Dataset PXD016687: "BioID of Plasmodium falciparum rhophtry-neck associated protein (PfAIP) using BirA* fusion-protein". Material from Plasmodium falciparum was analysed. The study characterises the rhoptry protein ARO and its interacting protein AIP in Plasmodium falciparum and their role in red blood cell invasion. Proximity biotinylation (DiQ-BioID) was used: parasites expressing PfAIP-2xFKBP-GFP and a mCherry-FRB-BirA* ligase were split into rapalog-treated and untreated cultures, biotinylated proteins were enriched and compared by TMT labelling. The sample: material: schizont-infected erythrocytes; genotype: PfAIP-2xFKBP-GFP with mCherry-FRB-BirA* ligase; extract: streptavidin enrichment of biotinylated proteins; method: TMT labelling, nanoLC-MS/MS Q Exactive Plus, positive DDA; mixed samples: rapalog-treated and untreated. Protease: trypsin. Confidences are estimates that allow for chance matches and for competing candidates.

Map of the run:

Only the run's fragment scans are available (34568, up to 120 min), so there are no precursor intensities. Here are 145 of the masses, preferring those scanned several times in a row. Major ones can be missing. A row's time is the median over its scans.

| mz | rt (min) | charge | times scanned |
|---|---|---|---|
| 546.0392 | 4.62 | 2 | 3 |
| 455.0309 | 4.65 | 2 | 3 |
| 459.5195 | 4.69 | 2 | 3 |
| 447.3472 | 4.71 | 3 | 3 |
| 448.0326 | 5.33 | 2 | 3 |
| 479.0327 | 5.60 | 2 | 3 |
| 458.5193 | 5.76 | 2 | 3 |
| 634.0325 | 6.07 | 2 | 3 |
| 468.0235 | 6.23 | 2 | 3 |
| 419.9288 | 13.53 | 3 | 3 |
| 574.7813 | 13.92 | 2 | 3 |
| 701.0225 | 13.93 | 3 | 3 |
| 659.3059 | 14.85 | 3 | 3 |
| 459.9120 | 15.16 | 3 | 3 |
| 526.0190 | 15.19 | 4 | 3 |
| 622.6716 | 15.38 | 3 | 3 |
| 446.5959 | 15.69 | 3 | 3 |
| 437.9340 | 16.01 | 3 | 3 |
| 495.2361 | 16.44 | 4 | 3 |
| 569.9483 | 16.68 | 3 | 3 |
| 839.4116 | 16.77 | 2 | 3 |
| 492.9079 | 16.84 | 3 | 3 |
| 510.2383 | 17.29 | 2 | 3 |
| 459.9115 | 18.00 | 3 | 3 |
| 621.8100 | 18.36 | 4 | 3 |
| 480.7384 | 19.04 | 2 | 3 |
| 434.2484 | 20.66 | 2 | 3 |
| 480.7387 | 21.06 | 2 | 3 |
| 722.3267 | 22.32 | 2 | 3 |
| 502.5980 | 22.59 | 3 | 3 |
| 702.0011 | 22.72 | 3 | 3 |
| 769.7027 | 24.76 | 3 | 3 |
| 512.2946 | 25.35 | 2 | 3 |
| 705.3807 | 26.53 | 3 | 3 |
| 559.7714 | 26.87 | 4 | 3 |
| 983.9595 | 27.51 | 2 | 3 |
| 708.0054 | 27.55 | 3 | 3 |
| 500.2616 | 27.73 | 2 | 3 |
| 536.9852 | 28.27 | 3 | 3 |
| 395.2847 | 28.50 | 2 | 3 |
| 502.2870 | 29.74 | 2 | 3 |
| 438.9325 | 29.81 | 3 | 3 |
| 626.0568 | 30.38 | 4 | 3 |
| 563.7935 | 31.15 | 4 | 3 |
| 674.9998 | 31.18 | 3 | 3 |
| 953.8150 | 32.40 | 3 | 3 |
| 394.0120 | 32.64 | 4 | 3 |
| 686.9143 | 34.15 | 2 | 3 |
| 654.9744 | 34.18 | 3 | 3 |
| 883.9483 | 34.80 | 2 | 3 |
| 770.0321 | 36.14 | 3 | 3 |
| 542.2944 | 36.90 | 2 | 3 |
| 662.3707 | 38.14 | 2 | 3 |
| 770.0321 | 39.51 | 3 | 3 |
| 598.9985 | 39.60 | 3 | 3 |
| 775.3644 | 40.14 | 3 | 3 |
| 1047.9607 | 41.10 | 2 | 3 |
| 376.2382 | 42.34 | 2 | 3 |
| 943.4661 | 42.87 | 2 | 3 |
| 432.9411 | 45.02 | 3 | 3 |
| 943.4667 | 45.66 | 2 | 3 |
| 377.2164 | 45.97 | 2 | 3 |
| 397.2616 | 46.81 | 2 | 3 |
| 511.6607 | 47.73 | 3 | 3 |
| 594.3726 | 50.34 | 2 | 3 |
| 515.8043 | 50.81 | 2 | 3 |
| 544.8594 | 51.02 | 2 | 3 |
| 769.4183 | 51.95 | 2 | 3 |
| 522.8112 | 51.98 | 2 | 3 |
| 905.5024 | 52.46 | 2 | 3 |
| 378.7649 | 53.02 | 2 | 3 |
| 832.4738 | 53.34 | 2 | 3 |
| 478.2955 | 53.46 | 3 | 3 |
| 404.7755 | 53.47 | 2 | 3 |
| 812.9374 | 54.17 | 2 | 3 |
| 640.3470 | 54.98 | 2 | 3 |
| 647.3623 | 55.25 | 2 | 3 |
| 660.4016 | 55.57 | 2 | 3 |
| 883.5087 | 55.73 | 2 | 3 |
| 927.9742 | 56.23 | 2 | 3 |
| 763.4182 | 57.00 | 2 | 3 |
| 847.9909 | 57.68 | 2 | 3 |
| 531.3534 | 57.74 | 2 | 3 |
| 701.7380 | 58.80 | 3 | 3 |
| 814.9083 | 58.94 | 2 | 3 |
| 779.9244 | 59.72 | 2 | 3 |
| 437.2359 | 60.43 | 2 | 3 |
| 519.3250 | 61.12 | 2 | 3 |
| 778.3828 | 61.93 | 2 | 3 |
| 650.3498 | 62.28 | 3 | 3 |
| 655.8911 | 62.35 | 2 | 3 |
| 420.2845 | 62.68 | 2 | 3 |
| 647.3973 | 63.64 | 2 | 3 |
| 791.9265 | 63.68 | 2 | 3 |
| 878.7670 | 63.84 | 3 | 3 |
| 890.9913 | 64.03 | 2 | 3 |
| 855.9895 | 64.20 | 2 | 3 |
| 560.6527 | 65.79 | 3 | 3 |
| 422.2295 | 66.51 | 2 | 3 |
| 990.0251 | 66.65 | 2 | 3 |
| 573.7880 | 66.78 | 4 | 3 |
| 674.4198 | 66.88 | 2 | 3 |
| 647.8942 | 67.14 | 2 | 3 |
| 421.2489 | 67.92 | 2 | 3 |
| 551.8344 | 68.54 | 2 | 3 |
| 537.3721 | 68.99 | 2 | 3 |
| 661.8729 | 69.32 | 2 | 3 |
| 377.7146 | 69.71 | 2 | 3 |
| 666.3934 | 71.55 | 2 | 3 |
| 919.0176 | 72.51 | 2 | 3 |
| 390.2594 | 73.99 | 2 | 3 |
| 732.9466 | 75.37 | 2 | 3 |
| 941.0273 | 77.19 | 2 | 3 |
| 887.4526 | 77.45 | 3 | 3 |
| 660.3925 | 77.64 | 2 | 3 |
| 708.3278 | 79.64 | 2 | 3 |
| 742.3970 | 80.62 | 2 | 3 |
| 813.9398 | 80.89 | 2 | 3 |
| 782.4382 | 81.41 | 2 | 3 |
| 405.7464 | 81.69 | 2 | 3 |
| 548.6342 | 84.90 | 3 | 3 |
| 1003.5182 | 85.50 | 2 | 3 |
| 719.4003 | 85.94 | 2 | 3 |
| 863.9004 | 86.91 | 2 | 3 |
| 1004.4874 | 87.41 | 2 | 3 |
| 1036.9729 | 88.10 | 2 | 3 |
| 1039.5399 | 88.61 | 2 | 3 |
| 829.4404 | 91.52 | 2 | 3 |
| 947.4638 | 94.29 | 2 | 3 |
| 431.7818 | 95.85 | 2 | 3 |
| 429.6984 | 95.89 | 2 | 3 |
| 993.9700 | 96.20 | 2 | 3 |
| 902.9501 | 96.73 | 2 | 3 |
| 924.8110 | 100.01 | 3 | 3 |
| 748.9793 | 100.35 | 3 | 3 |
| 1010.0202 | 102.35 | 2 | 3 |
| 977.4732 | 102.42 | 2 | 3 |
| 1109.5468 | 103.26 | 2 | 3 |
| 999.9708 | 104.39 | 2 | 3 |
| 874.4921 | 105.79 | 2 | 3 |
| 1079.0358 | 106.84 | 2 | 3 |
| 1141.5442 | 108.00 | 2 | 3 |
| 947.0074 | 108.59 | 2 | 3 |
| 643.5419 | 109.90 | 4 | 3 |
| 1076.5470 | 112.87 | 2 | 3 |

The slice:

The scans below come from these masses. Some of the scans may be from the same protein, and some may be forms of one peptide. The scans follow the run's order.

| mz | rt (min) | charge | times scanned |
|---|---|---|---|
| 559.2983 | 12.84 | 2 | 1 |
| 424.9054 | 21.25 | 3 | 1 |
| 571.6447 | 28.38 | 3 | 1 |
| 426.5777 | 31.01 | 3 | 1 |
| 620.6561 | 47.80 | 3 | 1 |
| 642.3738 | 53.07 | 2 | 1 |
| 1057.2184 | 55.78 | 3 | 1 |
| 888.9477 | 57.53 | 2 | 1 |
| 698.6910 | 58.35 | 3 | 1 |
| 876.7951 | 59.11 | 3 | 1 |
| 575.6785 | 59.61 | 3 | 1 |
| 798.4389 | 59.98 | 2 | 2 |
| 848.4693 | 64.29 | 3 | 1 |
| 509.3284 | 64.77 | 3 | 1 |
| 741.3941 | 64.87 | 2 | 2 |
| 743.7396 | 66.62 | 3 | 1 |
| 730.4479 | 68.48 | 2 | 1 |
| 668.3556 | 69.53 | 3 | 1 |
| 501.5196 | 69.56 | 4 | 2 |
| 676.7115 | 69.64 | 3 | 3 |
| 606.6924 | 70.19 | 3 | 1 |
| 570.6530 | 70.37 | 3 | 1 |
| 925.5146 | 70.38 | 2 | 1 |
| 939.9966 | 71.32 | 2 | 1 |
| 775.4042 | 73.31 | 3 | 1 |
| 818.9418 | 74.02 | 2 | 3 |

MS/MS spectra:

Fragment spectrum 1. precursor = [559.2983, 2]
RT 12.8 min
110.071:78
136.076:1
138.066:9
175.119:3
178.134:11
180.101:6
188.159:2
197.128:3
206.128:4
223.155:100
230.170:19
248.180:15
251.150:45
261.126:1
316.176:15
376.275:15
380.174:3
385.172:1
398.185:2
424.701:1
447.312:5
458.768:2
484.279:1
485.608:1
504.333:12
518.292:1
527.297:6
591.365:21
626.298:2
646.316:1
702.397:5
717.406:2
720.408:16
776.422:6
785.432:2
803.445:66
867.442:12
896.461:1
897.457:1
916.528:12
Ions assigned: 223.155 (a2), 110.071 (immonium H), 803.445 (y6-CH4SO), 251.150 (b2), 591.365 (y4), 230.170 (whole tag), 720.408 (y5), 376.275 (y1), 916.528 (y7-CH4SO), 504.333 (y3), 867.442 (y6), 527.297 (parent-CH4SO²⁺), 447.312 (y2), 702.397 (y5-H2O), 380.174 (b3-H2O), 398.185 (b3), 261.126 (internal-IM[Oxidation])
ID: HIM[Oxidation]ESGAK[TMT6plex] - 0.99
Protein: 40S ribosomal protein S3 (PF3D7_1465900, Q8IKH8)

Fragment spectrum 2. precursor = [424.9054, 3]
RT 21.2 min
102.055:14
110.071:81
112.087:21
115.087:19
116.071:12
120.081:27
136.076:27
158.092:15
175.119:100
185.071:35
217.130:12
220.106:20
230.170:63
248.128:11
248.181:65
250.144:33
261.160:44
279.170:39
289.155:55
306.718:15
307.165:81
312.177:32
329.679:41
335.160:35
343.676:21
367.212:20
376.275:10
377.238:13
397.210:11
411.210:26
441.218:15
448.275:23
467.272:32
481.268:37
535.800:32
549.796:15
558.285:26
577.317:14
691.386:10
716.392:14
Ions assigned: 175.119 (y1), 110.071 (immonium H), 230.170 (whole tag), 481.268 (b6²⁺), 312.177 (y2), 120.081 (immonium F), 448.275 (b2), 112.087 (immonium R-NH3), 367.212 (b4²⁺), 549.796 (b7²⁺), 158.092 (y1-NH3), 441.218 (y3), 577.317 (b3), 102.055 (immonium E), 716.392 (b4-NH3), 377.238 (b1)
ID: [TMT6plex]-FAERVEHR - 0.99
Protein: 40S ribosomal protein S3 (PF3D7_1465900, Q8IKH8)

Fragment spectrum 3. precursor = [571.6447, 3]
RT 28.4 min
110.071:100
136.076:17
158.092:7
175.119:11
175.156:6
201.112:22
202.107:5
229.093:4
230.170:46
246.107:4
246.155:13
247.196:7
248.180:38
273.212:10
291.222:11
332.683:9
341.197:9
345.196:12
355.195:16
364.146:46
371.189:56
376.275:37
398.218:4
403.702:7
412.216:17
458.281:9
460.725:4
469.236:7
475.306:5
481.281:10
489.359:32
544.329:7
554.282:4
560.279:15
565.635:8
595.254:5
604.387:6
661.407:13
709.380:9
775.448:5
Ions assigned: 110.071 (immonium H), 230.170 (whole tag), 376.275 (y1), 489.359 (y2), 412.216 (b5²⁺), 355.195 (b4²⁺), 661.407 (y4), 345.196 (b1), 458.281 (b2), 709.380 (b4), 565.635 (parent-NH3³⁺), 544.329 (a3), 403.702 (b5-NH3²⁺), 469.236 (b6²⁺), 604.387 (y3), 775.448 (y5), 460.725 (b6-NH3²⁺), 229.093 (internal-NN)
ID: [TMT6plex]-DLNHNNNGDIK[TMT6plex] as its M+1 isotope - 0.99
Protein: Nucleoporin NUP313, putative (PF3D7_1446500, Q8IL08)

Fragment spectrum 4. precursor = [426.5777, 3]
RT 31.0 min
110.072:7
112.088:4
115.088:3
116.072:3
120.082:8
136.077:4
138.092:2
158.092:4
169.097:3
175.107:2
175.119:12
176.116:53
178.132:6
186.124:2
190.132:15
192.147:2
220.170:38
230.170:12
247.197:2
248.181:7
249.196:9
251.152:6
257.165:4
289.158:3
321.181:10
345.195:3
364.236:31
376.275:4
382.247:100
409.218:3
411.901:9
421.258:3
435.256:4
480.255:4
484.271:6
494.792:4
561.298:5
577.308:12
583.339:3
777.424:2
Ions assigned: 230.170 (whole tag), 175.119 (y1), 577.308 (y5), 120.082 (immonium F), 251.152 (b2²⁺), 484.271 (b2-NH3), 435.256 (b6²⁺), 480.255 (y4), 158.092 (y1-NH3), 112.088 (immonium R-NH3), 583.339 (b3-NH3), 289.158 (y5²⁺), 409.218 (y3), 345.195 (b1), 777.424 (y7)
ID: [TMT6plex]-DRVTPAFSR - 0.99
Protein: Multiprotein-bridging factor 1, putative (PF3D7_1128200, Q8II81)

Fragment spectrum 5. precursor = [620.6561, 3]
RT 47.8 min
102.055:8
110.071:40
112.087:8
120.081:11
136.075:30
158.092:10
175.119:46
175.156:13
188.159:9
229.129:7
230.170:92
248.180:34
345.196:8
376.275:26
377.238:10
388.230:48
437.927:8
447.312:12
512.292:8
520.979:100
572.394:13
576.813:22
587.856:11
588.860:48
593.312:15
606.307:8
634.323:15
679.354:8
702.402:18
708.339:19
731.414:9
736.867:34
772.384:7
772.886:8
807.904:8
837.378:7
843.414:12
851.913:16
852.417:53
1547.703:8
Ions assigned: 230.170 (whole tag), 388.230 (y4), 175.119 (y1), 736.867 (b8²⁺), 136.075 (immonium Y), 576.813 (y8²⁺), 708.339 (b4), 593.312 (b3), 634.323 (y9²⁺), 120.081 (immonium F), 158.092 (y1-NH3), 377.238 (b1), 772.886 (b9²⁺ 13C), 807.904 (b10²⁺), 679.354 (b7²⁺), 112.087 (immonium R-NH3), 512.292 (y7²⁺), 229.129 (y2-NH3), 772.384 (b9²⁺), 837.378 (b5)
ID: [TMT6plex]-FTDDQ[Deamidated]YK[TMT6plex]DAAAR - 0.99
Protein: Pfg27/25 (Pfg 27-25, Q27336)

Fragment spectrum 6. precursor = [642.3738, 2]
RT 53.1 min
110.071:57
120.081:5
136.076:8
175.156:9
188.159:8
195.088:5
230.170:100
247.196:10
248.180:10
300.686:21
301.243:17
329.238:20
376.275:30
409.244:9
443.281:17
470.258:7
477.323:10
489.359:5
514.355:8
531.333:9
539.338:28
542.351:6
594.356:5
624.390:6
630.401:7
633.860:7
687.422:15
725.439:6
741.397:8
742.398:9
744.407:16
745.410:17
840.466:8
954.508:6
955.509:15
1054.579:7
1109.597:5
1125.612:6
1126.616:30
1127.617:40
Ions assigned: 230.170 (whole tag), 376.275 (y1), 539.338 (y2), 329.238 (b1), 745.410 (b5 13C), 301.243 (a1), 443.281 (b2), 744.407 (b5), 955.509 (y6 13C), 742.398 (y4 13C), 840.466 (y5), 741.397 (y4), 136.076 (immonium Y), 514.355 (a3), 542.351 (b3), 954.508 (y6)
ID: [TMT6plex]-VNVSDYK[TMT6plex] as its M+1 isotope - 0.99
Protein: PHAX domain-containing protein, putative (PF3D7_1021900, Q8IJI4)

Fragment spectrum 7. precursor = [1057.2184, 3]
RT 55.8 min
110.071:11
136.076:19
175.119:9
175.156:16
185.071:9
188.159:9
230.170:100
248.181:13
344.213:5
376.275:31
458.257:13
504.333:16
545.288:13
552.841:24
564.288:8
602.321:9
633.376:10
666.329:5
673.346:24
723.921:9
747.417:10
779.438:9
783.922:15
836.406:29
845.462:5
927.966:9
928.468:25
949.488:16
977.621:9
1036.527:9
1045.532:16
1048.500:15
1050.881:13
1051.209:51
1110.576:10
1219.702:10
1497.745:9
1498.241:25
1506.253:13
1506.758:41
Ions assigned: 230.170 (whole tag), 1051.209 (parent-NH3³⁺), 376.275 (y1), 836.406 (b5), 552.841 (y5²⁺), 673.346 (b4), 136.076 (immonium Y), 949.488 (b6), 504.333 (y2), 458.257 (b2), 1050.881 (parent-H2O³⁺), 545.288 (b3), 633.376 (y3), 747.417 (y4), 1219.702 (y6), 1110.576 (y15²⁺), 779.438 (y9-H2O²⁺), 1036.527 (b7), 723.921 (y8²⁺), 344.213 (b1), 845.462 (y10²⁺)
ID: [TMT6plex]-NNSQYISTNVENENLN[Deamidated]K[TMT6plex]NEQK[TMT6plex] as its M+1 isotope - 0.90
Protein: PHAX domain-containing protein, putative (PF3D7_1021900, Q8IJI4)

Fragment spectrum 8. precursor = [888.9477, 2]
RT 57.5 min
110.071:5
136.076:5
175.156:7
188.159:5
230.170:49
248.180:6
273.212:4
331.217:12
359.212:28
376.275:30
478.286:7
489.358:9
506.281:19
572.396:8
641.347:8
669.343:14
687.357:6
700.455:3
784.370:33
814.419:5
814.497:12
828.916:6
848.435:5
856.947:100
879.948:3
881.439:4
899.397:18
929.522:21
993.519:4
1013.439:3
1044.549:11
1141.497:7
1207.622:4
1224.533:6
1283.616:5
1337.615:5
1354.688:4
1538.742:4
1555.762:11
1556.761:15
Ions assigned: 856.947 (parent-CH4SO²⁺), 230.170 (whole tag), 784.370 (b4), 376.275 (y1), 359.212 (b1), 929.522 (y6-CH4SO), 506.281 (b2), 899.397 (b5), 669.343 (b3), 814.497 (y5-CH4SO), 331.217 (a1), 1044.549 (y7-CH4SO), 489.358 (y2), 572.396 (y3-CH4SO), 641.347 (a3), 478.286 (a2), 1141.497 (b7), 1224.533 (b8-CH4SO), 136.076 (immonium Y), 1337.615 (b9-CH4SO), 1354.688 (y9-CH4SO), 993.519 (y6), 879.948 (parent-H2O²⁺), 1013.439 (b6), 700.455 (y4-CH4SO)
ID: [TMT6plex]-EFYN[Deamidated]DNQM[Oxidation]IK[TMT6plex] - 0.99
Protein: PHAX domain-containing protein, putative (PF3D7_1021900, Q8IJI4)

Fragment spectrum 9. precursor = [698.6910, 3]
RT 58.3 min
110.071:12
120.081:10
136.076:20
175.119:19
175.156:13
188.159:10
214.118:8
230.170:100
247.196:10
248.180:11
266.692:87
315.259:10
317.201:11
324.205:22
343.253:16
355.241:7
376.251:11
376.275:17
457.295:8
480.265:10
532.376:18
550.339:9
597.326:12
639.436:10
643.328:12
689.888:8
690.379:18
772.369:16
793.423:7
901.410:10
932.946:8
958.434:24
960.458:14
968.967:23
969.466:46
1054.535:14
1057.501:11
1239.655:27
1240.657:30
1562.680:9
Ions assigned: 230.170 (whole tag), 266.692 (y2²⁺), 958.434 (b6), 324.205 (y3²⁺), 136.076 (immonium Y), 175.119 (y1), 532.376 (y2), 772.369 (b4), 597.326 (y8²⁺), 643.328 (b3), 1057.501 (b7), 317.201 (b1), 480.265 (b2), 901.410 (b5), 120.081 (immonium F), 1562.680 (b11)
ID: [TMT6plex]-SYYEEGVQFDDK[TMT6plex]R - 0.99
Protein: Phosphoinositide-binding protein, putative (PF3D7_0704400, Q8IC26)

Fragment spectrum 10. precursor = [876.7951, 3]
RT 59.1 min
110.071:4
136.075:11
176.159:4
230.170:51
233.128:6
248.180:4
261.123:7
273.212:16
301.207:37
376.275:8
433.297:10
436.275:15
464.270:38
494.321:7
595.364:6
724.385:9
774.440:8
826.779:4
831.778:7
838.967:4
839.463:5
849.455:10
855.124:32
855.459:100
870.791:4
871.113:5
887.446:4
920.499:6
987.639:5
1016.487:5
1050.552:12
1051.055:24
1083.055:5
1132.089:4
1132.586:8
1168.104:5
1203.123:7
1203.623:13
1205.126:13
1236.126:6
Ions assigned: 855.459 (parent-CH4SO³⁺ 13C), 230.170 (whole tag), 464.270 (b2), 301.207 (b1), 855.124 (parent-CH4SO³⁺), 273.212 (a1), 436.275 (a2), 136.075 (immonium Y), 433.297 (y2), 724.385 (b4), 376.275 (y1), 1016.487 (b6), 987.639 (y5-CH4SO), 887.446 (b5)
ID: [TMT6plex]-AYPYYESSGSLEM[Oxidation]NK[TMT6plex]GK[TMT6plex] as its M+1 isotope - 0.90
Protein: Phosphoinositide-binding protein, putative (PF3D7_0704400, Q8IC26)

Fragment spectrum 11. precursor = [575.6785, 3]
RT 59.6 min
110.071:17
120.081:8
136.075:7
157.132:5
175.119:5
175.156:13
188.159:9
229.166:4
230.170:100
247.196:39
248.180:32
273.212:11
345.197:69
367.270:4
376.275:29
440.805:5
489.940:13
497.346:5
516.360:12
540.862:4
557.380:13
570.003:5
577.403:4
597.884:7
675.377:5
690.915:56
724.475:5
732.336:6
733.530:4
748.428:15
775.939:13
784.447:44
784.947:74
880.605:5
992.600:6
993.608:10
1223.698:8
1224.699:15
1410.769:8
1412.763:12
Ions assigned: 230.170 (whole tag), 345.197 (b1), 690.915 (y8²⁺), 376.275 (y1), 120.081 (immonium F), 597.884 (y6²⁺), 732.336 (b5), 675.377 (b8²⁺), 440.805 (y3²⁺), 497.346 (y4²⁺), 570.003 (parent-NH3³⁺), 880.605 (y3), 540.862 (y5²⁺), 367.270 (y2²⁺), 733.530 (y2)
ID: [TMT6plex]-N[Deamidated]GENSLFK[TMT6plex]K[TMT6plex] - 0.99
Protein: Nucleoporin NUP313, putative (PF3D7_1446500, Q8IL08)

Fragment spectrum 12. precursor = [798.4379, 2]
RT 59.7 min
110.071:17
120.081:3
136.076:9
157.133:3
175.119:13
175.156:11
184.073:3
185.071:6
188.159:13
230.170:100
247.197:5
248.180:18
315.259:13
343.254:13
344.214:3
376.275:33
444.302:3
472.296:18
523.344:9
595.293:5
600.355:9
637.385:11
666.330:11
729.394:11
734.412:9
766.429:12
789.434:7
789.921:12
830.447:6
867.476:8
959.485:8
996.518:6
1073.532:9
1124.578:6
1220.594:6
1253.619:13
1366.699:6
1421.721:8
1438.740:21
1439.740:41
Ions assigned: 230.170 (whole tag), 376.275 (y1), 472.296 (b2), 343.254 (b1), 1253.619 (y8), 315.259 (a1), 766.429 (y4), 789.921 (parent-NH3²⁺), 729.394 (b4), 637.385 (y3), 523.344 (y2), 1073.532 (b7), 600.355 (b3), 959.485 (b6), 867.476 (y5), 789.434 (parent-H2O²⁺), 996.518 (y6), 1124.578 (y7), 1220.594 (b8), 830.447 (b5), 120.081 (immonium F), 444.302 (a2)
ID: [TMT6plex]-IEQETENFK[TMT6plex] - 0.99
Protein: Multiprotein-bridging factor 1, putative (PF3D7_1128200, Q8II81)

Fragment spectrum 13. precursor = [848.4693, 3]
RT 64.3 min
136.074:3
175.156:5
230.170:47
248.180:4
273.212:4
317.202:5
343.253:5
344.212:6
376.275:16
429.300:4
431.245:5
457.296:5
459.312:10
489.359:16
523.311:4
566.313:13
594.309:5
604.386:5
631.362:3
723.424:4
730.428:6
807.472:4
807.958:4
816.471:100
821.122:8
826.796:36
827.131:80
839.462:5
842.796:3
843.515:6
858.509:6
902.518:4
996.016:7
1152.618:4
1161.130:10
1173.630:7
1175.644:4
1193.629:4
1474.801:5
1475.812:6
Ions assigned: 827.131 (parent-CH4SO³⁺ 13C), 230.170 (whole tag), 826.796 (parent-CH4SO³⁺), 376.275 (y1), 489.359 (y2), 566.313 (a3), 317.202 (b1), 604.386 (y3), 594.309 (b3), 431.245 (b2), 136.074 (immonium Y)
ID: [TMT6plex]-SNYM[Oxidation]SPSIINK[TMT6plex]NDDIK[TMT6plex] as its M+1 isotope - 0.70 or another sequence or form - 0.30
Protein: AP2 domain transcription factor AP2-O, putative (PF3D7_1143100, Q8IHT5), if the peptide is right

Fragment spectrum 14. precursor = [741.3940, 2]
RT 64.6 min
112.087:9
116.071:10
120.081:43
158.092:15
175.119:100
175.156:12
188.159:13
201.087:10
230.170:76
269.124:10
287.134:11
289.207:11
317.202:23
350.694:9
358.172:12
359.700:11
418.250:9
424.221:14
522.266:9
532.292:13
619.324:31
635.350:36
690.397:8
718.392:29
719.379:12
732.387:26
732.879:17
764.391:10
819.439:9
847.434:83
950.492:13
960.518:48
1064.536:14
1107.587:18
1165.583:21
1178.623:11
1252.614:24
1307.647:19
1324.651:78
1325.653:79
Ions assigned: 175.119 (y1), 847.434 (b6), 230.170 (whole tag), 960.518 (b7), 120.081 (immonium F), 635.350 (y5), 619.324 (b4), 718.392 (b5), 732.387 (parent-H2O²⁺), 317.202 (b1), 1165.583 (y10), 1107.587 (b8), 732.879 (parent-NH3²⁺), 158.092 (y1-NH3), 1064.536 (y9), 950.492 (y8), 532.292 (b3), 358.172 (y3-NH3), 1178.623 (b9), 289.207 (a1), 287.134 (y2-NH3), 201.087 (internal-AE), 764.391 (y6), 418.250 (b2), 522.266 (y4), 112.087 (immonium R-NH3), 819.439 (a6), 690.397 (a5)
ID: [TMT6plex]-STNSVELFAER - 0.99
Protein: 40S ribosomal protein S3 (PF3D7_1465900, Q8IKH8)

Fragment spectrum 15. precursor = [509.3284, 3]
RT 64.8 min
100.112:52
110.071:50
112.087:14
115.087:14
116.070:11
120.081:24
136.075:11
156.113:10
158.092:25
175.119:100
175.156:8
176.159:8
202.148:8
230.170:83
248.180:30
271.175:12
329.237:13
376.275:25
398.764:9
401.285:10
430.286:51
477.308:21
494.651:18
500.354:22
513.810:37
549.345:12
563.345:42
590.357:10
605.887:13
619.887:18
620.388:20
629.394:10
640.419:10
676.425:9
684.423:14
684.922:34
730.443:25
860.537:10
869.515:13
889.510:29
Ions assigned: 175.119 (y1), 230.170 (whole tag), 430.286 (b2), 563.345 (b8²⁺), 513.810 (b7²⁺), 730.443 (y6), 158.092 (y1-NH3), 500.354 (y4), 620.388 (b9²⁺ 13C), 619.887 (b9²⁺), 112.087 (immonium R-NH3), 869.515 (y7-NH3), 329.237 (b1), 271.175 (y2-NH3), 590.357 (y10-H2O²⁺), 629.394 (y5), 640.419 (b4), 401.285 (y3), 398.764 (b5²⁺), 676.425 (b10²⁺)
ID: [TMT6plex]-VTPIRTEVIIR - 0.99
Protein: 40S ribosomal protein S3 (PF3D7_1465900, Q8IKH8)

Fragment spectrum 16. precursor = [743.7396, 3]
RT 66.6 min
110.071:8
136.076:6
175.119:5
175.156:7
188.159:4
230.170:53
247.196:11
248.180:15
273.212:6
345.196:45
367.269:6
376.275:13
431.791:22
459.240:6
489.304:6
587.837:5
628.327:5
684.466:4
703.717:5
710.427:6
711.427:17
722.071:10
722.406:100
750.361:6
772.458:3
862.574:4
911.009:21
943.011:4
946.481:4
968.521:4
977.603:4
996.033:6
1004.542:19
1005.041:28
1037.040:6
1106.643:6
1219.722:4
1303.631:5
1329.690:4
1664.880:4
Ions assigned: 722.406 (parent-CH4SO³⁺), 230.170 (whole tag), 345.196 (b1), 431.791 (y3²⁺), 911.009 (y11-CH4SO²⁺), 376.275 (y1), 489.304 (y4²⁺), 750.361 (b4), 1106.643 (y5), 136.076 (immonium Y), 459.240 (b2), 367.269 (y2²⁺), 1303.631 (b9-CH4SO), 977.603 (y4), 943.011 (y11²⁺), 1219.722 (y6), 862.574 (y3), 946.481 (b6-CH4SO)
ID: [TMT6plex]-N[Deamidated]NYQM[Oxidation]IIEDEK[TMT6plex]K[TMT6plex] - 0.99
Protein: PHAX domain-containing protein, putative (PF3D7_1021900, Q8IJI4)

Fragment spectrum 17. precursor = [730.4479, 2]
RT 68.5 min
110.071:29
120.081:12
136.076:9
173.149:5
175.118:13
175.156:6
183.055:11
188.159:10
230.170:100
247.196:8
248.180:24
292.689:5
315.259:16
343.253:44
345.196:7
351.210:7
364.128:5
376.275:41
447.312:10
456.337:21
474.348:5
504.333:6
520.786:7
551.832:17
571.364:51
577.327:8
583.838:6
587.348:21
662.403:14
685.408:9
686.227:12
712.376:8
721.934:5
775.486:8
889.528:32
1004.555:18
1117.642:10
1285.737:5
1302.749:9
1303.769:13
Ions assigned: 230.170 (whole tag), 571.364 (b3), 343.253 (b1), 376.275 (y1), 889.528 (y6), 456.337 (b2), 1004.555 (y7), 315.259 (a1), 662.403 (y4), 1117.642 (y8), 685.408 (b4), 775.486 (y5), 504.333 (y2), 721.934 (parent-NH3²⁺)
ID: [TMT6plex]-LIN[Deamidated]NIGTQK[TMT6plex] - 0.99
Protein: Phosphoinositide-binding protein, putative (PF3D7_0704400, Q8IC26)

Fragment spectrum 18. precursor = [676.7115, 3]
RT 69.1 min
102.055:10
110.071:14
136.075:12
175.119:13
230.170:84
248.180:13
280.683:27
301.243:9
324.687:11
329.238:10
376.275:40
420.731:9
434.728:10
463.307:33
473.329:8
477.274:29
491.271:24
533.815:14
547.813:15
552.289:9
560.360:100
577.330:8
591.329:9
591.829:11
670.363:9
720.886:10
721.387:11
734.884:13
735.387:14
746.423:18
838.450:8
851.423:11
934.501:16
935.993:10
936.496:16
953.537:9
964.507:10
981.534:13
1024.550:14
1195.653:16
Ions assigned: 560.360 (y3), 230.170 (whole tag), 376.275 (y1), 463.307 (y2), 477.274 (internal-YLIS), 280.683 (y3²⁺), 491.271 (b6²⁺), 746.423 (y5), 934.501 (y7), 547.813 (b7²⁺), 735.387 (b11²⁺ 13C), 734.884 (b11²⁺), 981.534 (b6), 136.075 (immonium Y), 851.423 (b5-NH3), 591.829 (b8²⁺ 13C), 324.687 (b3²⁺), 964.507 (b6-NH3), 434.728 (b5²⁺), 102.055 (immonium E), 591.329 (b8²⁺), 670.363 (b10²⁺), 953.537 (a6)
ID: [TMT6plex]-FRDGYLISTGEPSK[TMT6plex] - 0.99
Protein: 40S ribosomal protein S3 (PF3D7_1465900, Q8IKH8)

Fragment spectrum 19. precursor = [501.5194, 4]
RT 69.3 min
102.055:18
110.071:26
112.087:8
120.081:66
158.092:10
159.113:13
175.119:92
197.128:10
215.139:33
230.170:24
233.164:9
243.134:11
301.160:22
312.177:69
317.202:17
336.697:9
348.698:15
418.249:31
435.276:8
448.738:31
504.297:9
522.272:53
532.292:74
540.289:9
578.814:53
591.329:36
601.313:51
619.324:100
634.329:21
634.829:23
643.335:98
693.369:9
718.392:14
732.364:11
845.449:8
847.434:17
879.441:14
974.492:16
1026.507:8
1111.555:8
Compared with scan 14, the neutral mass is about 521.28 Da heavier. Recurring here: scan 14's b1, b2, b3, b4, b5, b6 and y1.
Ions assigned: 619.324 (b4), 643.335 (y10²⁺), 175.119 (y1), 532.292 (b3), 312.177 (y2), 120.081 (immonium F), 522.272 (y8²⁺), 578.814 (y9²⁺), 601.313 (b4-H2O), 591.329 (a4), 215.139 (internal-EL-CO), 448.738 (y7²⁺), 418.249 (b2), 110.071 (immonium H), 230.170 (whole tag), 634.829 (y10-H2O²⁺ 13C), 634.329 (y10-H2O²⁺), 102.055 (immonium E), 847.434 (b6), 317.202 (b1), 348.698 (y5²⁺), 879.441 (y7-NH3), 718.392 (b5), 243.134 (internal-EL), 158.092 (y1-NH3), 540.289 (y4), 504.297 (a3), 112.087 (immonium R-NH3), 1026.507 (y8-NH3)
ID: [TMT6plex]-STNSVELFAERVEHR - 0.99
Protein: 40S ribosomal protein S3 (PF3D7_1465900, Q8IKH8)

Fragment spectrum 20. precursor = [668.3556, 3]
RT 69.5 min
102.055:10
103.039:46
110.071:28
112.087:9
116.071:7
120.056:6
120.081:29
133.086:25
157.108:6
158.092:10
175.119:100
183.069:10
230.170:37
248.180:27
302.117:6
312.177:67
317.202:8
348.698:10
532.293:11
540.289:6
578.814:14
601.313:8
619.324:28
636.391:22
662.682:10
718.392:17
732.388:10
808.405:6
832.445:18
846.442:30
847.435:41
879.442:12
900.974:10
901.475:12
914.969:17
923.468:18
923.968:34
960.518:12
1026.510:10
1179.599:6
Same neutral mass as scan 19, in a different charge state and at about the same time. The peaks in common include that scan's b4, b5, b6, y1, y2, y4, y5²⁺ and y9²⁺.
Ions assigned: 175.119 (y1), 312.177 (y2), 847.435 (b6), 230.170 (whole tag), 846.442 (b13²⁺), 120.081 (immonium F), 110.071 (immonium H), 619.324 (b4), 718.392 (b5), 914.969 (b14²⁺), 578.814 (y9²⁺), 879.442 (y7-NH3), 960.518 (b7), 532.293 (b3), 102.055 (immonium E), 662.682 (parent-NH3³⁺), 732.388 (b11²⁺), 348.698 (y5²⁺), 158.092 (y1-NH3), 1026.510 (y8-NH3), 112.087 (immonium R-NH3), 317.202 (b1), 601.313 (b4-H2O), 157.108 (y1-H2O), 540.289 (y4), 808.405 (y6-NH3)
ID: [TMT6plex]-STNSVELFAERVEHR - 0.99
Protein: 40S ribosomal protein S3 (PF3D7_1465900, Q8IKH8)

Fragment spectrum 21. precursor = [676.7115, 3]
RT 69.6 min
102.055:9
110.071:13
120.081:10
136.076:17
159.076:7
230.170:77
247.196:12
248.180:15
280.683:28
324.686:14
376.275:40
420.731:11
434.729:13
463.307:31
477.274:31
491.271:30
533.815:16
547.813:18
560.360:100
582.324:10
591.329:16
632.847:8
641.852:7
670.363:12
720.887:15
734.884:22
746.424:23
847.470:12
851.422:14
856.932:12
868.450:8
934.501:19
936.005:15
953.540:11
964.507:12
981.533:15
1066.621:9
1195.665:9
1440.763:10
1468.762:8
Same precursor as scan 18. Recurring here: that scan's b10²⁺, b11²⁺, y1, y2, y3, y3²⁺, y5 and y7.
Ions assigned: 560.360 (y3), 230.170 (whole tag), 376.275 (y1), 477.274 (internal-YLIS), 463.307 (y2), 491.271 (b6²⁺), 280.683 (y3²⁺), 746.424 (y5), 734.884 (b11²⁺), 934.501 (y7), 547.813 (b7²⁺), 136.076 (immonium Y), 591.329 (b8²⁺), 981.533 (b6), 324.686 (b3²⁺), 851.422 (b5-NH3), 434.729 (b5²⁺), 964.507 (b6-NH3), 847.470 (y6), 670.363 (b10²⁺), 953.540 (a6), 1440.763 (a11), 582.324 (b8-H2O²⁺), 120.081 (immonium F), 102.055 (immonium E), 1468.762 (b11), 632.847 (b9-H2O²⁺), 868.450 (b5), 159.076 (internal-TG), 641.852 (b9²⁺)
ID: [TMT6plex]-FRDGYLISTGEPSK[TMT6plex] - 0.99
Protein: 40S ribosomal protein S3 (PF3D7_1465900, Q8IKH8)

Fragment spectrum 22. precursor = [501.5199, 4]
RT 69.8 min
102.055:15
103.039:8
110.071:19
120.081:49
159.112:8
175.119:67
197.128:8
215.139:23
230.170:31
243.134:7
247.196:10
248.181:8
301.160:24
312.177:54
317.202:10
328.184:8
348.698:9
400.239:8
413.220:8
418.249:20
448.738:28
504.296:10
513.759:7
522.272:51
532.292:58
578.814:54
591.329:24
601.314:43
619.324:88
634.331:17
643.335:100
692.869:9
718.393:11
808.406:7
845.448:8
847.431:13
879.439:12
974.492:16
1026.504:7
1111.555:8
The same precursor as scan 19. Shared peaks include that scan's b6, y1, y2, y5²⁺, y7²⁺, y8²⁺, y9²⁺ and y10²⁺.
Ions assigned: 643.335 (y10²⁺), 619.324 (b4), 175.119 (y1), 532.292 (b3), 312.177 (y2), 578.814 (y9²⁺), 522.272 (y8²⁺), 120.081 (immonium F), 601.314 (b4-H2O), 230.170 (whole tag), 448.738 (y7²⁺), 591.329 (a4), 215.139 (internal-EL-CO), 418.249 (b2), 110.071 (immonium H), 634.331 (y10-H2O²⁺), 102.055 (immonium E), 847.431 (b6), 879.439 (y7-NH3), 718.393 (b5), 317.202 (b1), 504.296 (a3), 692.869 (y11²⁺), 348.698 (y5²⁺), 400.239 (b2-H2O), 413.220 (y6²⁺), 1026.504 (y8-NH3), 808.406 (y6-NH3), 243.134 (internal-EL), 513.759 (y8-NH3²⁺)
ID: [TMT6plex]-STNSVELFAERVEHR - 0.99
Protein: 40S ribosomal protein S3 (PF3D7_1465900, Q8IKH8)

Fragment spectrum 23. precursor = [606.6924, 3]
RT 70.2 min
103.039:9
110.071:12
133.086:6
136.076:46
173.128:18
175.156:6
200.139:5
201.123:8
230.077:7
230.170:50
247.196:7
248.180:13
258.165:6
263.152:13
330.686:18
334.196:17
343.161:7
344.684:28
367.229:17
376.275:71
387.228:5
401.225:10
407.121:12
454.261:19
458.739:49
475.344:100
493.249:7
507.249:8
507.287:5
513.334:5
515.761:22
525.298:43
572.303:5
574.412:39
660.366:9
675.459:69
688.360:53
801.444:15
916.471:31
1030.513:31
Ions assigned: 475.344 (y2), 376.275 (y1), 675.459 (y4), 688.360 (b4), 230.170 (whole tag), 458.739 (b6²⁺), 136.076 (immonium Y), 525.298 (b3), 574.412 (y3), 916.471 (b6), 1030.513 (b7), 344.684 (b4²⁺), 515.761 (b7²⁺), 454.261 (b2), 173.128 (internal-TV-CO), 367.229 (b1), 801.444 (b5), 263.152 (b3²⁺), 110.071 (immonium H), 401.225 (b5²⁺), 660.366 (a4), 507.249 (b7-NH3²⁺), 201.123 (internal-TV), 343.161 (internal-LDN), 230.077 (internal-DN), 572.303 (b8²⁺), 507.287 (b3-H2O)
ID: [TMT6plex]-HSAYLDNITVVK[TMT6plex] - 0.99
Protein: PHAX domain-containing protein, putative (PF3D7_1021900, Q8IJI4)

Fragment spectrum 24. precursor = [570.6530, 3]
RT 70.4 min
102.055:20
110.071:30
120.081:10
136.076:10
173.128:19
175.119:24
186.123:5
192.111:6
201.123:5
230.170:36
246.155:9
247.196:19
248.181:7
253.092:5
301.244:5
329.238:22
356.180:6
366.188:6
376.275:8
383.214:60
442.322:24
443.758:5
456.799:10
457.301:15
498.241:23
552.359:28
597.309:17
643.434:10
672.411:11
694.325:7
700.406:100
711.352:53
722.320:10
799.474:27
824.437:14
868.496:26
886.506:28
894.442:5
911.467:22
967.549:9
Ions assigned: 700.406 (b4), 383.214 (y3), 711.352 (y6), 230.170 (whole tag), 110.071 (immonium H), 886.506 (b6), 799.474 (b5), 868.496 (b6-H2O), 175.119 (y1), 442.322 (b2), 498.241 (y4), 329.238 (b1), 911.467 (y8), 102.055 (immonium E), 173.128 (internal-SI-CO), 597.309 (y5), 824.437 (y7), 672.411 (a4), 246.155 (y2), 694.325 (y6-NH3), 192.111 (y3²⁺), 366.188 (y3-NH3), 356.180 (y6²⁺), 201.123 (internal-SI), 301.244 (a1), 253.092 (internal-DH), 894.442 (y8-NH3)
ID: [TMT6plex]-VIEEVSINVDHAR - 0.99
Protein: Pfg27/25 (Pfg 27-25, Q27336)

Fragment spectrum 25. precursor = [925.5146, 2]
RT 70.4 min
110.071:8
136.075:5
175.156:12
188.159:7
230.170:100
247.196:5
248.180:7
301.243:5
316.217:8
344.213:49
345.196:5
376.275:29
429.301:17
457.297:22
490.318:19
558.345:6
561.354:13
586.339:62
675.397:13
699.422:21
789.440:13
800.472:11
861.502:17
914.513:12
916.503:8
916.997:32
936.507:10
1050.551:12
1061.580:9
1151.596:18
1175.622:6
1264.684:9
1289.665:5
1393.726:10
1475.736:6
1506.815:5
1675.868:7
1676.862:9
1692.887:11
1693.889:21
Ions assigned: 230.170 (whole tag), 586.339 (b3), 344.213 (b1), 916.997 (parent-NH3²⁺), 376.275 (y1), 457.297 (b2), 699.422 (b4), 490.318 (y2), 1151.596 (y8), 429.301 (a2), 789.440 (y5), 561.354 (y3), 675.397 (y4), 914.513 (b6), 1050.551 (y7), 800.472 (b5), 936.507 (y6), 1393.726 (y10), 1061.580 (b7), 1264.684 (y9), 316.217 (a1), 916.503 (parent-H2O²⁺), 558.345 (a3), 1175.622 (b8), 1506.815 (y11), 1289.665 (b9)
ID: [TMT6plex]-NIEITNFNNANK[TMT6plex] - 0.99
Protein: PHAX domain-containing protein, putative (PF3D7_1021900, Q8IJI4)

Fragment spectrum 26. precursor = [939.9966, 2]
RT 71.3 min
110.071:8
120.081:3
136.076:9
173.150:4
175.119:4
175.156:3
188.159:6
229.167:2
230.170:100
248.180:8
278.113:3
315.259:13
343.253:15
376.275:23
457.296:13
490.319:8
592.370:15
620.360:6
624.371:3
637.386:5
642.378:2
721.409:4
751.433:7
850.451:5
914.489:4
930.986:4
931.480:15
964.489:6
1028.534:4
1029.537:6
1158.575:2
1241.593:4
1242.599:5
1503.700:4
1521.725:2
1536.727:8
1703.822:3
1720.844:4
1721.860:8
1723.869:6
Ions assigned: 230.170 (whole tag), 376.275 (y1), 343.253 (b1), 592.370 (a3), 931.480 (parent-NH3²⁺ 13C), 315.259 (a1), 457.296 (b2), 136.076 (immonium Y), 490.319 (y2), 751.433 (y4), 964.489 (b6), 1029.537 (y6 13C), 620.360 (b3), 850.451 (b5), 637.386 (y3), 1242.599 (b8 13C), 721.409 (b4), 1028.534 (y6), 914.489 (y5), 930.986 (parent-NH3²⁺), 1241.593 (b8), 120.081 (immonium F), 278.113 (internal-NY)
ID: [TMT6plex]-INYTENYNFNK[TMT6plex] as its M+1 isotope - 0.99
Protein: Phosphoenolpyruvate carboxylase (PF3D7_1426700, Q8ILJ7)

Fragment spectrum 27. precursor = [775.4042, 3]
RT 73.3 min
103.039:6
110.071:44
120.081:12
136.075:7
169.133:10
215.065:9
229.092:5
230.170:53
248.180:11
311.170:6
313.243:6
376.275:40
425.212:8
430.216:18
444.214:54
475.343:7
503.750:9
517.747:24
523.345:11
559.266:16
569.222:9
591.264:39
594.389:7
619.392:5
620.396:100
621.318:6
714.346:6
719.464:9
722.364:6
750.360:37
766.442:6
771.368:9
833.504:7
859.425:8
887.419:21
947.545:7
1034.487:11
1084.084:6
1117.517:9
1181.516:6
Ions assigned: 620.396 (y3), 444.214 (b5²⁺), 230.170 (whole tag), 110.071 (immonium H), 376.275 (y1), 591.264 (b7²⁺), 750.360 (b4), 517.747 (b6²⁺), 887.419 (b5), 120.081 (immonium F), 1034.487 (b6), 523.345 (y2), 1117.517 (b7-CH4SO), 719.464 (y4), 859.425 (a5), 425.212 (internal-PVNN), 947.545 (y6), 136.075 (immonium Y), 833.504 (y5), 722.364 (a4), 621.318 (b3), 1181.516 (b7), 311.170 (internal-PVN), 229.092 (internal-NN)
ID: [TMT6plex]-NYNEHFM[Oxidation]PVNNVPFK[TMT6plex] - 0.99
Protein: PHAX domain-containing protein, putative (PF3D7_1021900, Q8IJI4)

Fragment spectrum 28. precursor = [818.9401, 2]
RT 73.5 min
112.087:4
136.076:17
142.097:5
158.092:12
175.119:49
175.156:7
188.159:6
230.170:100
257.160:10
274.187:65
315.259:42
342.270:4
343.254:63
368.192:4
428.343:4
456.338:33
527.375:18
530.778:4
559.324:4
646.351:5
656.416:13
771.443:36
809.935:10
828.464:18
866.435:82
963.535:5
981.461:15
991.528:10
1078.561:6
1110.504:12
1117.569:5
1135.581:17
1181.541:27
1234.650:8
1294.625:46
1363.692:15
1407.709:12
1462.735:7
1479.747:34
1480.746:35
Ions assigned: 230.170 (whole tag), 866.435 (y8), 274.187 (y2), 343.254 (b1), 175.119 (y1), 1294.625 (y12), 315.259 (a1), 771.443 (b5), 456.338 (b2), 1181.541 (y11), 828.464 (b6), 527.375 (b3), 1135.581 (b9), 136.076 (immonium Y), 981.461 (y9), 1363.692 (b11), 656.416 (b4), 1110.504 (y10), 158.092 (y1-NH3), 809.935 (parent-H2O²⁺), 991.528 (b7), 257.160 (y2-NH3), 1234.650 (b10), 1078.561 (b8), 963.535 (a7), 1117.569 (b9-H2O), 646.351 (y6), 428.343 (a2), 559.324 (y5), 112.087 (immonium R-NH3)
ID: [TMT6plex]-ILAEDGYSGVEVR - 0.99
Protein: 40S ribosomal protein S3 (PF3D7_1465900, Q8IKH8)

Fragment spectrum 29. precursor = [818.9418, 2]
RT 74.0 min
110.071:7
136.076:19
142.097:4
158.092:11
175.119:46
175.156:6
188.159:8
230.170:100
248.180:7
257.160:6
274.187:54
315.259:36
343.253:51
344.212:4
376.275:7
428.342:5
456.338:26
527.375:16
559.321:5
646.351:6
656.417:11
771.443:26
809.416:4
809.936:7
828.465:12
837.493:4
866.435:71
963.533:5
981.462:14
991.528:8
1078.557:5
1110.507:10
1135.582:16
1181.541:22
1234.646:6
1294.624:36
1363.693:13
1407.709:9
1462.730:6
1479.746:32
Same precursor as scan 28. Shared peaks include scan 28's y2, y5, y6, y8, y9, y10, y11 and y12.
Ions assigned: 230.170 (whole tag), 866.435 (y8), 274.187 (y2), 343.253 (b1), 175.119 (y1), 1294.624 (y12), 315.259 (a1), 771.443 (b5), 456.338 (b2), 1181.541 (y11), 136.076 (immonium Y), 1135.582 (b9), 527.375 (b3), 981.462 (y9), 1363.693 (b11), 828.465 (b6), 158.092 (y1-NH3), 656.417 (b4), 1110.507 (y10), 991.528 (b7), 809.936 (parent-H2O²⁺), 257.160 (y2-NH3), 1234.646 (b10), 646.351 (y6), 1078.557 (b8), 428.342 (a2), 963.533 (a7), 559.321 (y5), 809.416 (y7)
ID: [TMT6plex]-ILAEDGYSGVEVR - 0.99
Protein: 40S ribosomal protein S3 (PF3D7_1465900, Q8IKH8)

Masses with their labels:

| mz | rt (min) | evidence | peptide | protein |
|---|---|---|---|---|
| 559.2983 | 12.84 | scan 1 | HIM[Oxidation]ESGAK[TMT6plex] | 40S ribosomal protein S3 (Q8IKH8) |
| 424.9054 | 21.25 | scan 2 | [TMT6plex]-FAERVEHR | 40S ribosomal protein S3 (Q8IKH8) |
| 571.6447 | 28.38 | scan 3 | [TMT6plex]-DLNHNNNGDIK[TMT6plex] as its M+1 isotope | Nucleoporin NUP313, putative (Q8IL08) |
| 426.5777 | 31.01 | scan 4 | [TMT6plex]-DRVTPAFSR | Multiprotein-bridging factor 1, putative (Q8II81) |
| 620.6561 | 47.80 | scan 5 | [TMT6plex]-FTDDQ[Deamidated]YK[TMT6plex]DAAAR | Pfg 27-25 |
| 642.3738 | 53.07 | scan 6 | [TMT6plex]-VNVSDYK[TMT6plex] as its M+1 isotope | PHAX domain-containing protein, putative (Q8IJI4) |
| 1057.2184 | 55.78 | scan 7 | [TMT6plex]-NNSQYISTNVENENLN[Deamidated]K[TMT6plex]NEQK[TMT6plex] as its M+1 isotope | PHAX domain-containing protein, putative (Q8IJI4) |
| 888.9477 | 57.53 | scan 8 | [TMT6plex]-EFYN[Deamidated]DNQM[Oxidation]IK[TMT6plex] | PHAX domain-containing protein, putative (Q8IJI4) |
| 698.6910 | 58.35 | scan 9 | [TMT6plex]-SYYEEGVQFDDK[TMT6plex]R | Phosphoinositide-binding protein, putative (Q8IC26) |
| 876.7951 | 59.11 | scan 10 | [TMT6plex]-AYPYYESSGSLEM[Oxidation]NK[TMT6plex]GK[TMT6plex] as its M+1 isotope | Phosphoinositide-binding protein, putative (Q8IC26) |
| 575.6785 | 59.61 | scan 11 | [TMT6plex]-N[Deamidated]GENSLFK[TMT6plex]K[TMT6plex] | Nucleoporin NUP313, putative (Q8IL08) |
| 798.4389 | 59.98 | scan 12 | [TMT6plex]-IEQETENFK[TMT6plex] | Multiprotein-bridging factor 1, putative (Q8II81) |
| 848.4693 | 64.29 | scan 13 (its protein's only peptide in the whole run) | [TMT6plex]-SNYM[Oxidation]SPSIINK[TMT6plex]NDDIK[TMT6plex] as its M+1 isotope (uncertain) | AP2 domain transcription factor AP2-O, putative (Q8IHT5), if the peptide is right (rests on one peptide) |
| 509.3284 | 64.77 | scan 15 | [TMT6plex]-VTPIRTEVIIR | 40S ribosomal protein S3 (Q8IKH8) |
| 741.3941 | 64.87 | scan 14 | [TMT6plex]-STNSVELFAER | 40S ribosomal protein S3 (Q8IKH8) |
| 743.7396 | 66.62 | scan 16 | [TMT6plex]-N[Deamidated]NYQM[Oxidation]IIEDEK[TMT6plex]K[TMT6plex] | PHAX domain-containing protein, putative (Q8IJI4) |
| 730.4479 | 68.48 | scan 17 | [TMT6plex]-LIN[Deamidated]NIGTQK[TMT6plex] | Phosphoinositide-binding protein, putative (Q8IC26) |
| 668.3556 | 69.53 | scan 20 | [TMT6plex]-STNSVELFAERVEHR | 40S ribosomal protein S3 (Q8IKH8) |
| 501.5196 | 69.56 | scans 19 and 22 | [TMT6plex]-STNSVELFAERVEHR | 40S ribosomal protein S3 (Q8IKH8) |
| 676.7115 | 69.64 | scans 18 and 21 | [TMT6plex]-FRDGYLISTGEPSK[TMT6plex] | 40S ribosomal protein S3 (Q8IKH8) |
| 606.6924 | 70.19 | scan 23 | [TMT6plex]-HSAYLDNITVVK[TMT6plex] | PHAX domain-containing protein, putative (Q8IJI4) |
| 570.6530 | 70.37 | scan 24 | [TMT6plex]-VIEEVSINVDHAR | Pfg 27-25 |
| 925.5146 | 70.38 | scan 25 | [TMT6plex]-NIEITNFNNANK[TMT6plex] | PHAX domain-containing protein, putative (Q8IJI4) |
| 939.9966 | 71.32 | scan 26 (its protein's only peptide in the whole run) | [TMT6plex]-INYTENYNFNK[TMT6plex] as its M+1 isotope | Phosphoenolpyruvate carboxylase (Q8ILJ7) (rests on one peptide) |
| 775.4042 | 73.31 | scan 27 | [TMT6plex]-NYNEHFM[Oxidation]PVNNVPFK[TMT6plex] | PHAX domain-containing protein, putative (Q8IJI4) |
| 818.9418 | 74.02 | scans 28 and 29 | [TMT6plex]-ILAEDGYSGVEVR | 40S ribosomal protein S3 (Q8IKH8) |

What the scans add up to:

- Scans 1, 2, 14, 15, 18, 19, 20, 21, 22, 28 and 29: 7 peptides of 40S ribosomal protein S3 (PF3D7_1465900, Q8IKH8). These scans cover residues 28-51, 81-95, 126-133 and 153-166 of its 221 residues.
- Scans 3 and 11: 2 peptides of Nucleoporin NUP313, putative (PF3D7_1446500, Q8IL08). These scans cover residues 483-491 and 2137-2147 of its 3001 residues.
- Scans 4 and 12: 2 peptides of Multiprotein-bridging factor 1, putative (PF3D7_1128200, Q8II81). These scans cover residues 59-67 and 69-77 of its 136 residues.
- Scans 5 and 24: 2 peptides of Pfg27/25 (Pfg 27-25, Q27336). These scans cover residues 132-144 and 174-185 of its 217 residues.
- Scans 6, 7, 8, 16, 23, 25 and 27: 7 peptides of PHAX domain-containing protein, putative (PF3D7_1021900, Q8IJI4). These scans cover residues 248-262, 551-562, 1068-1088, 1390-1401, 1443-1449, 1704-1713 and 1986-1997 of its 2290 residues.
- Scans 9, 10 and 17: 3 peptides of Phosphoinositide-binding protein, putative (PF3D7_0704400, Q8IC26). These scans cover residues 121-129 and 727-756 of its 1010 residues.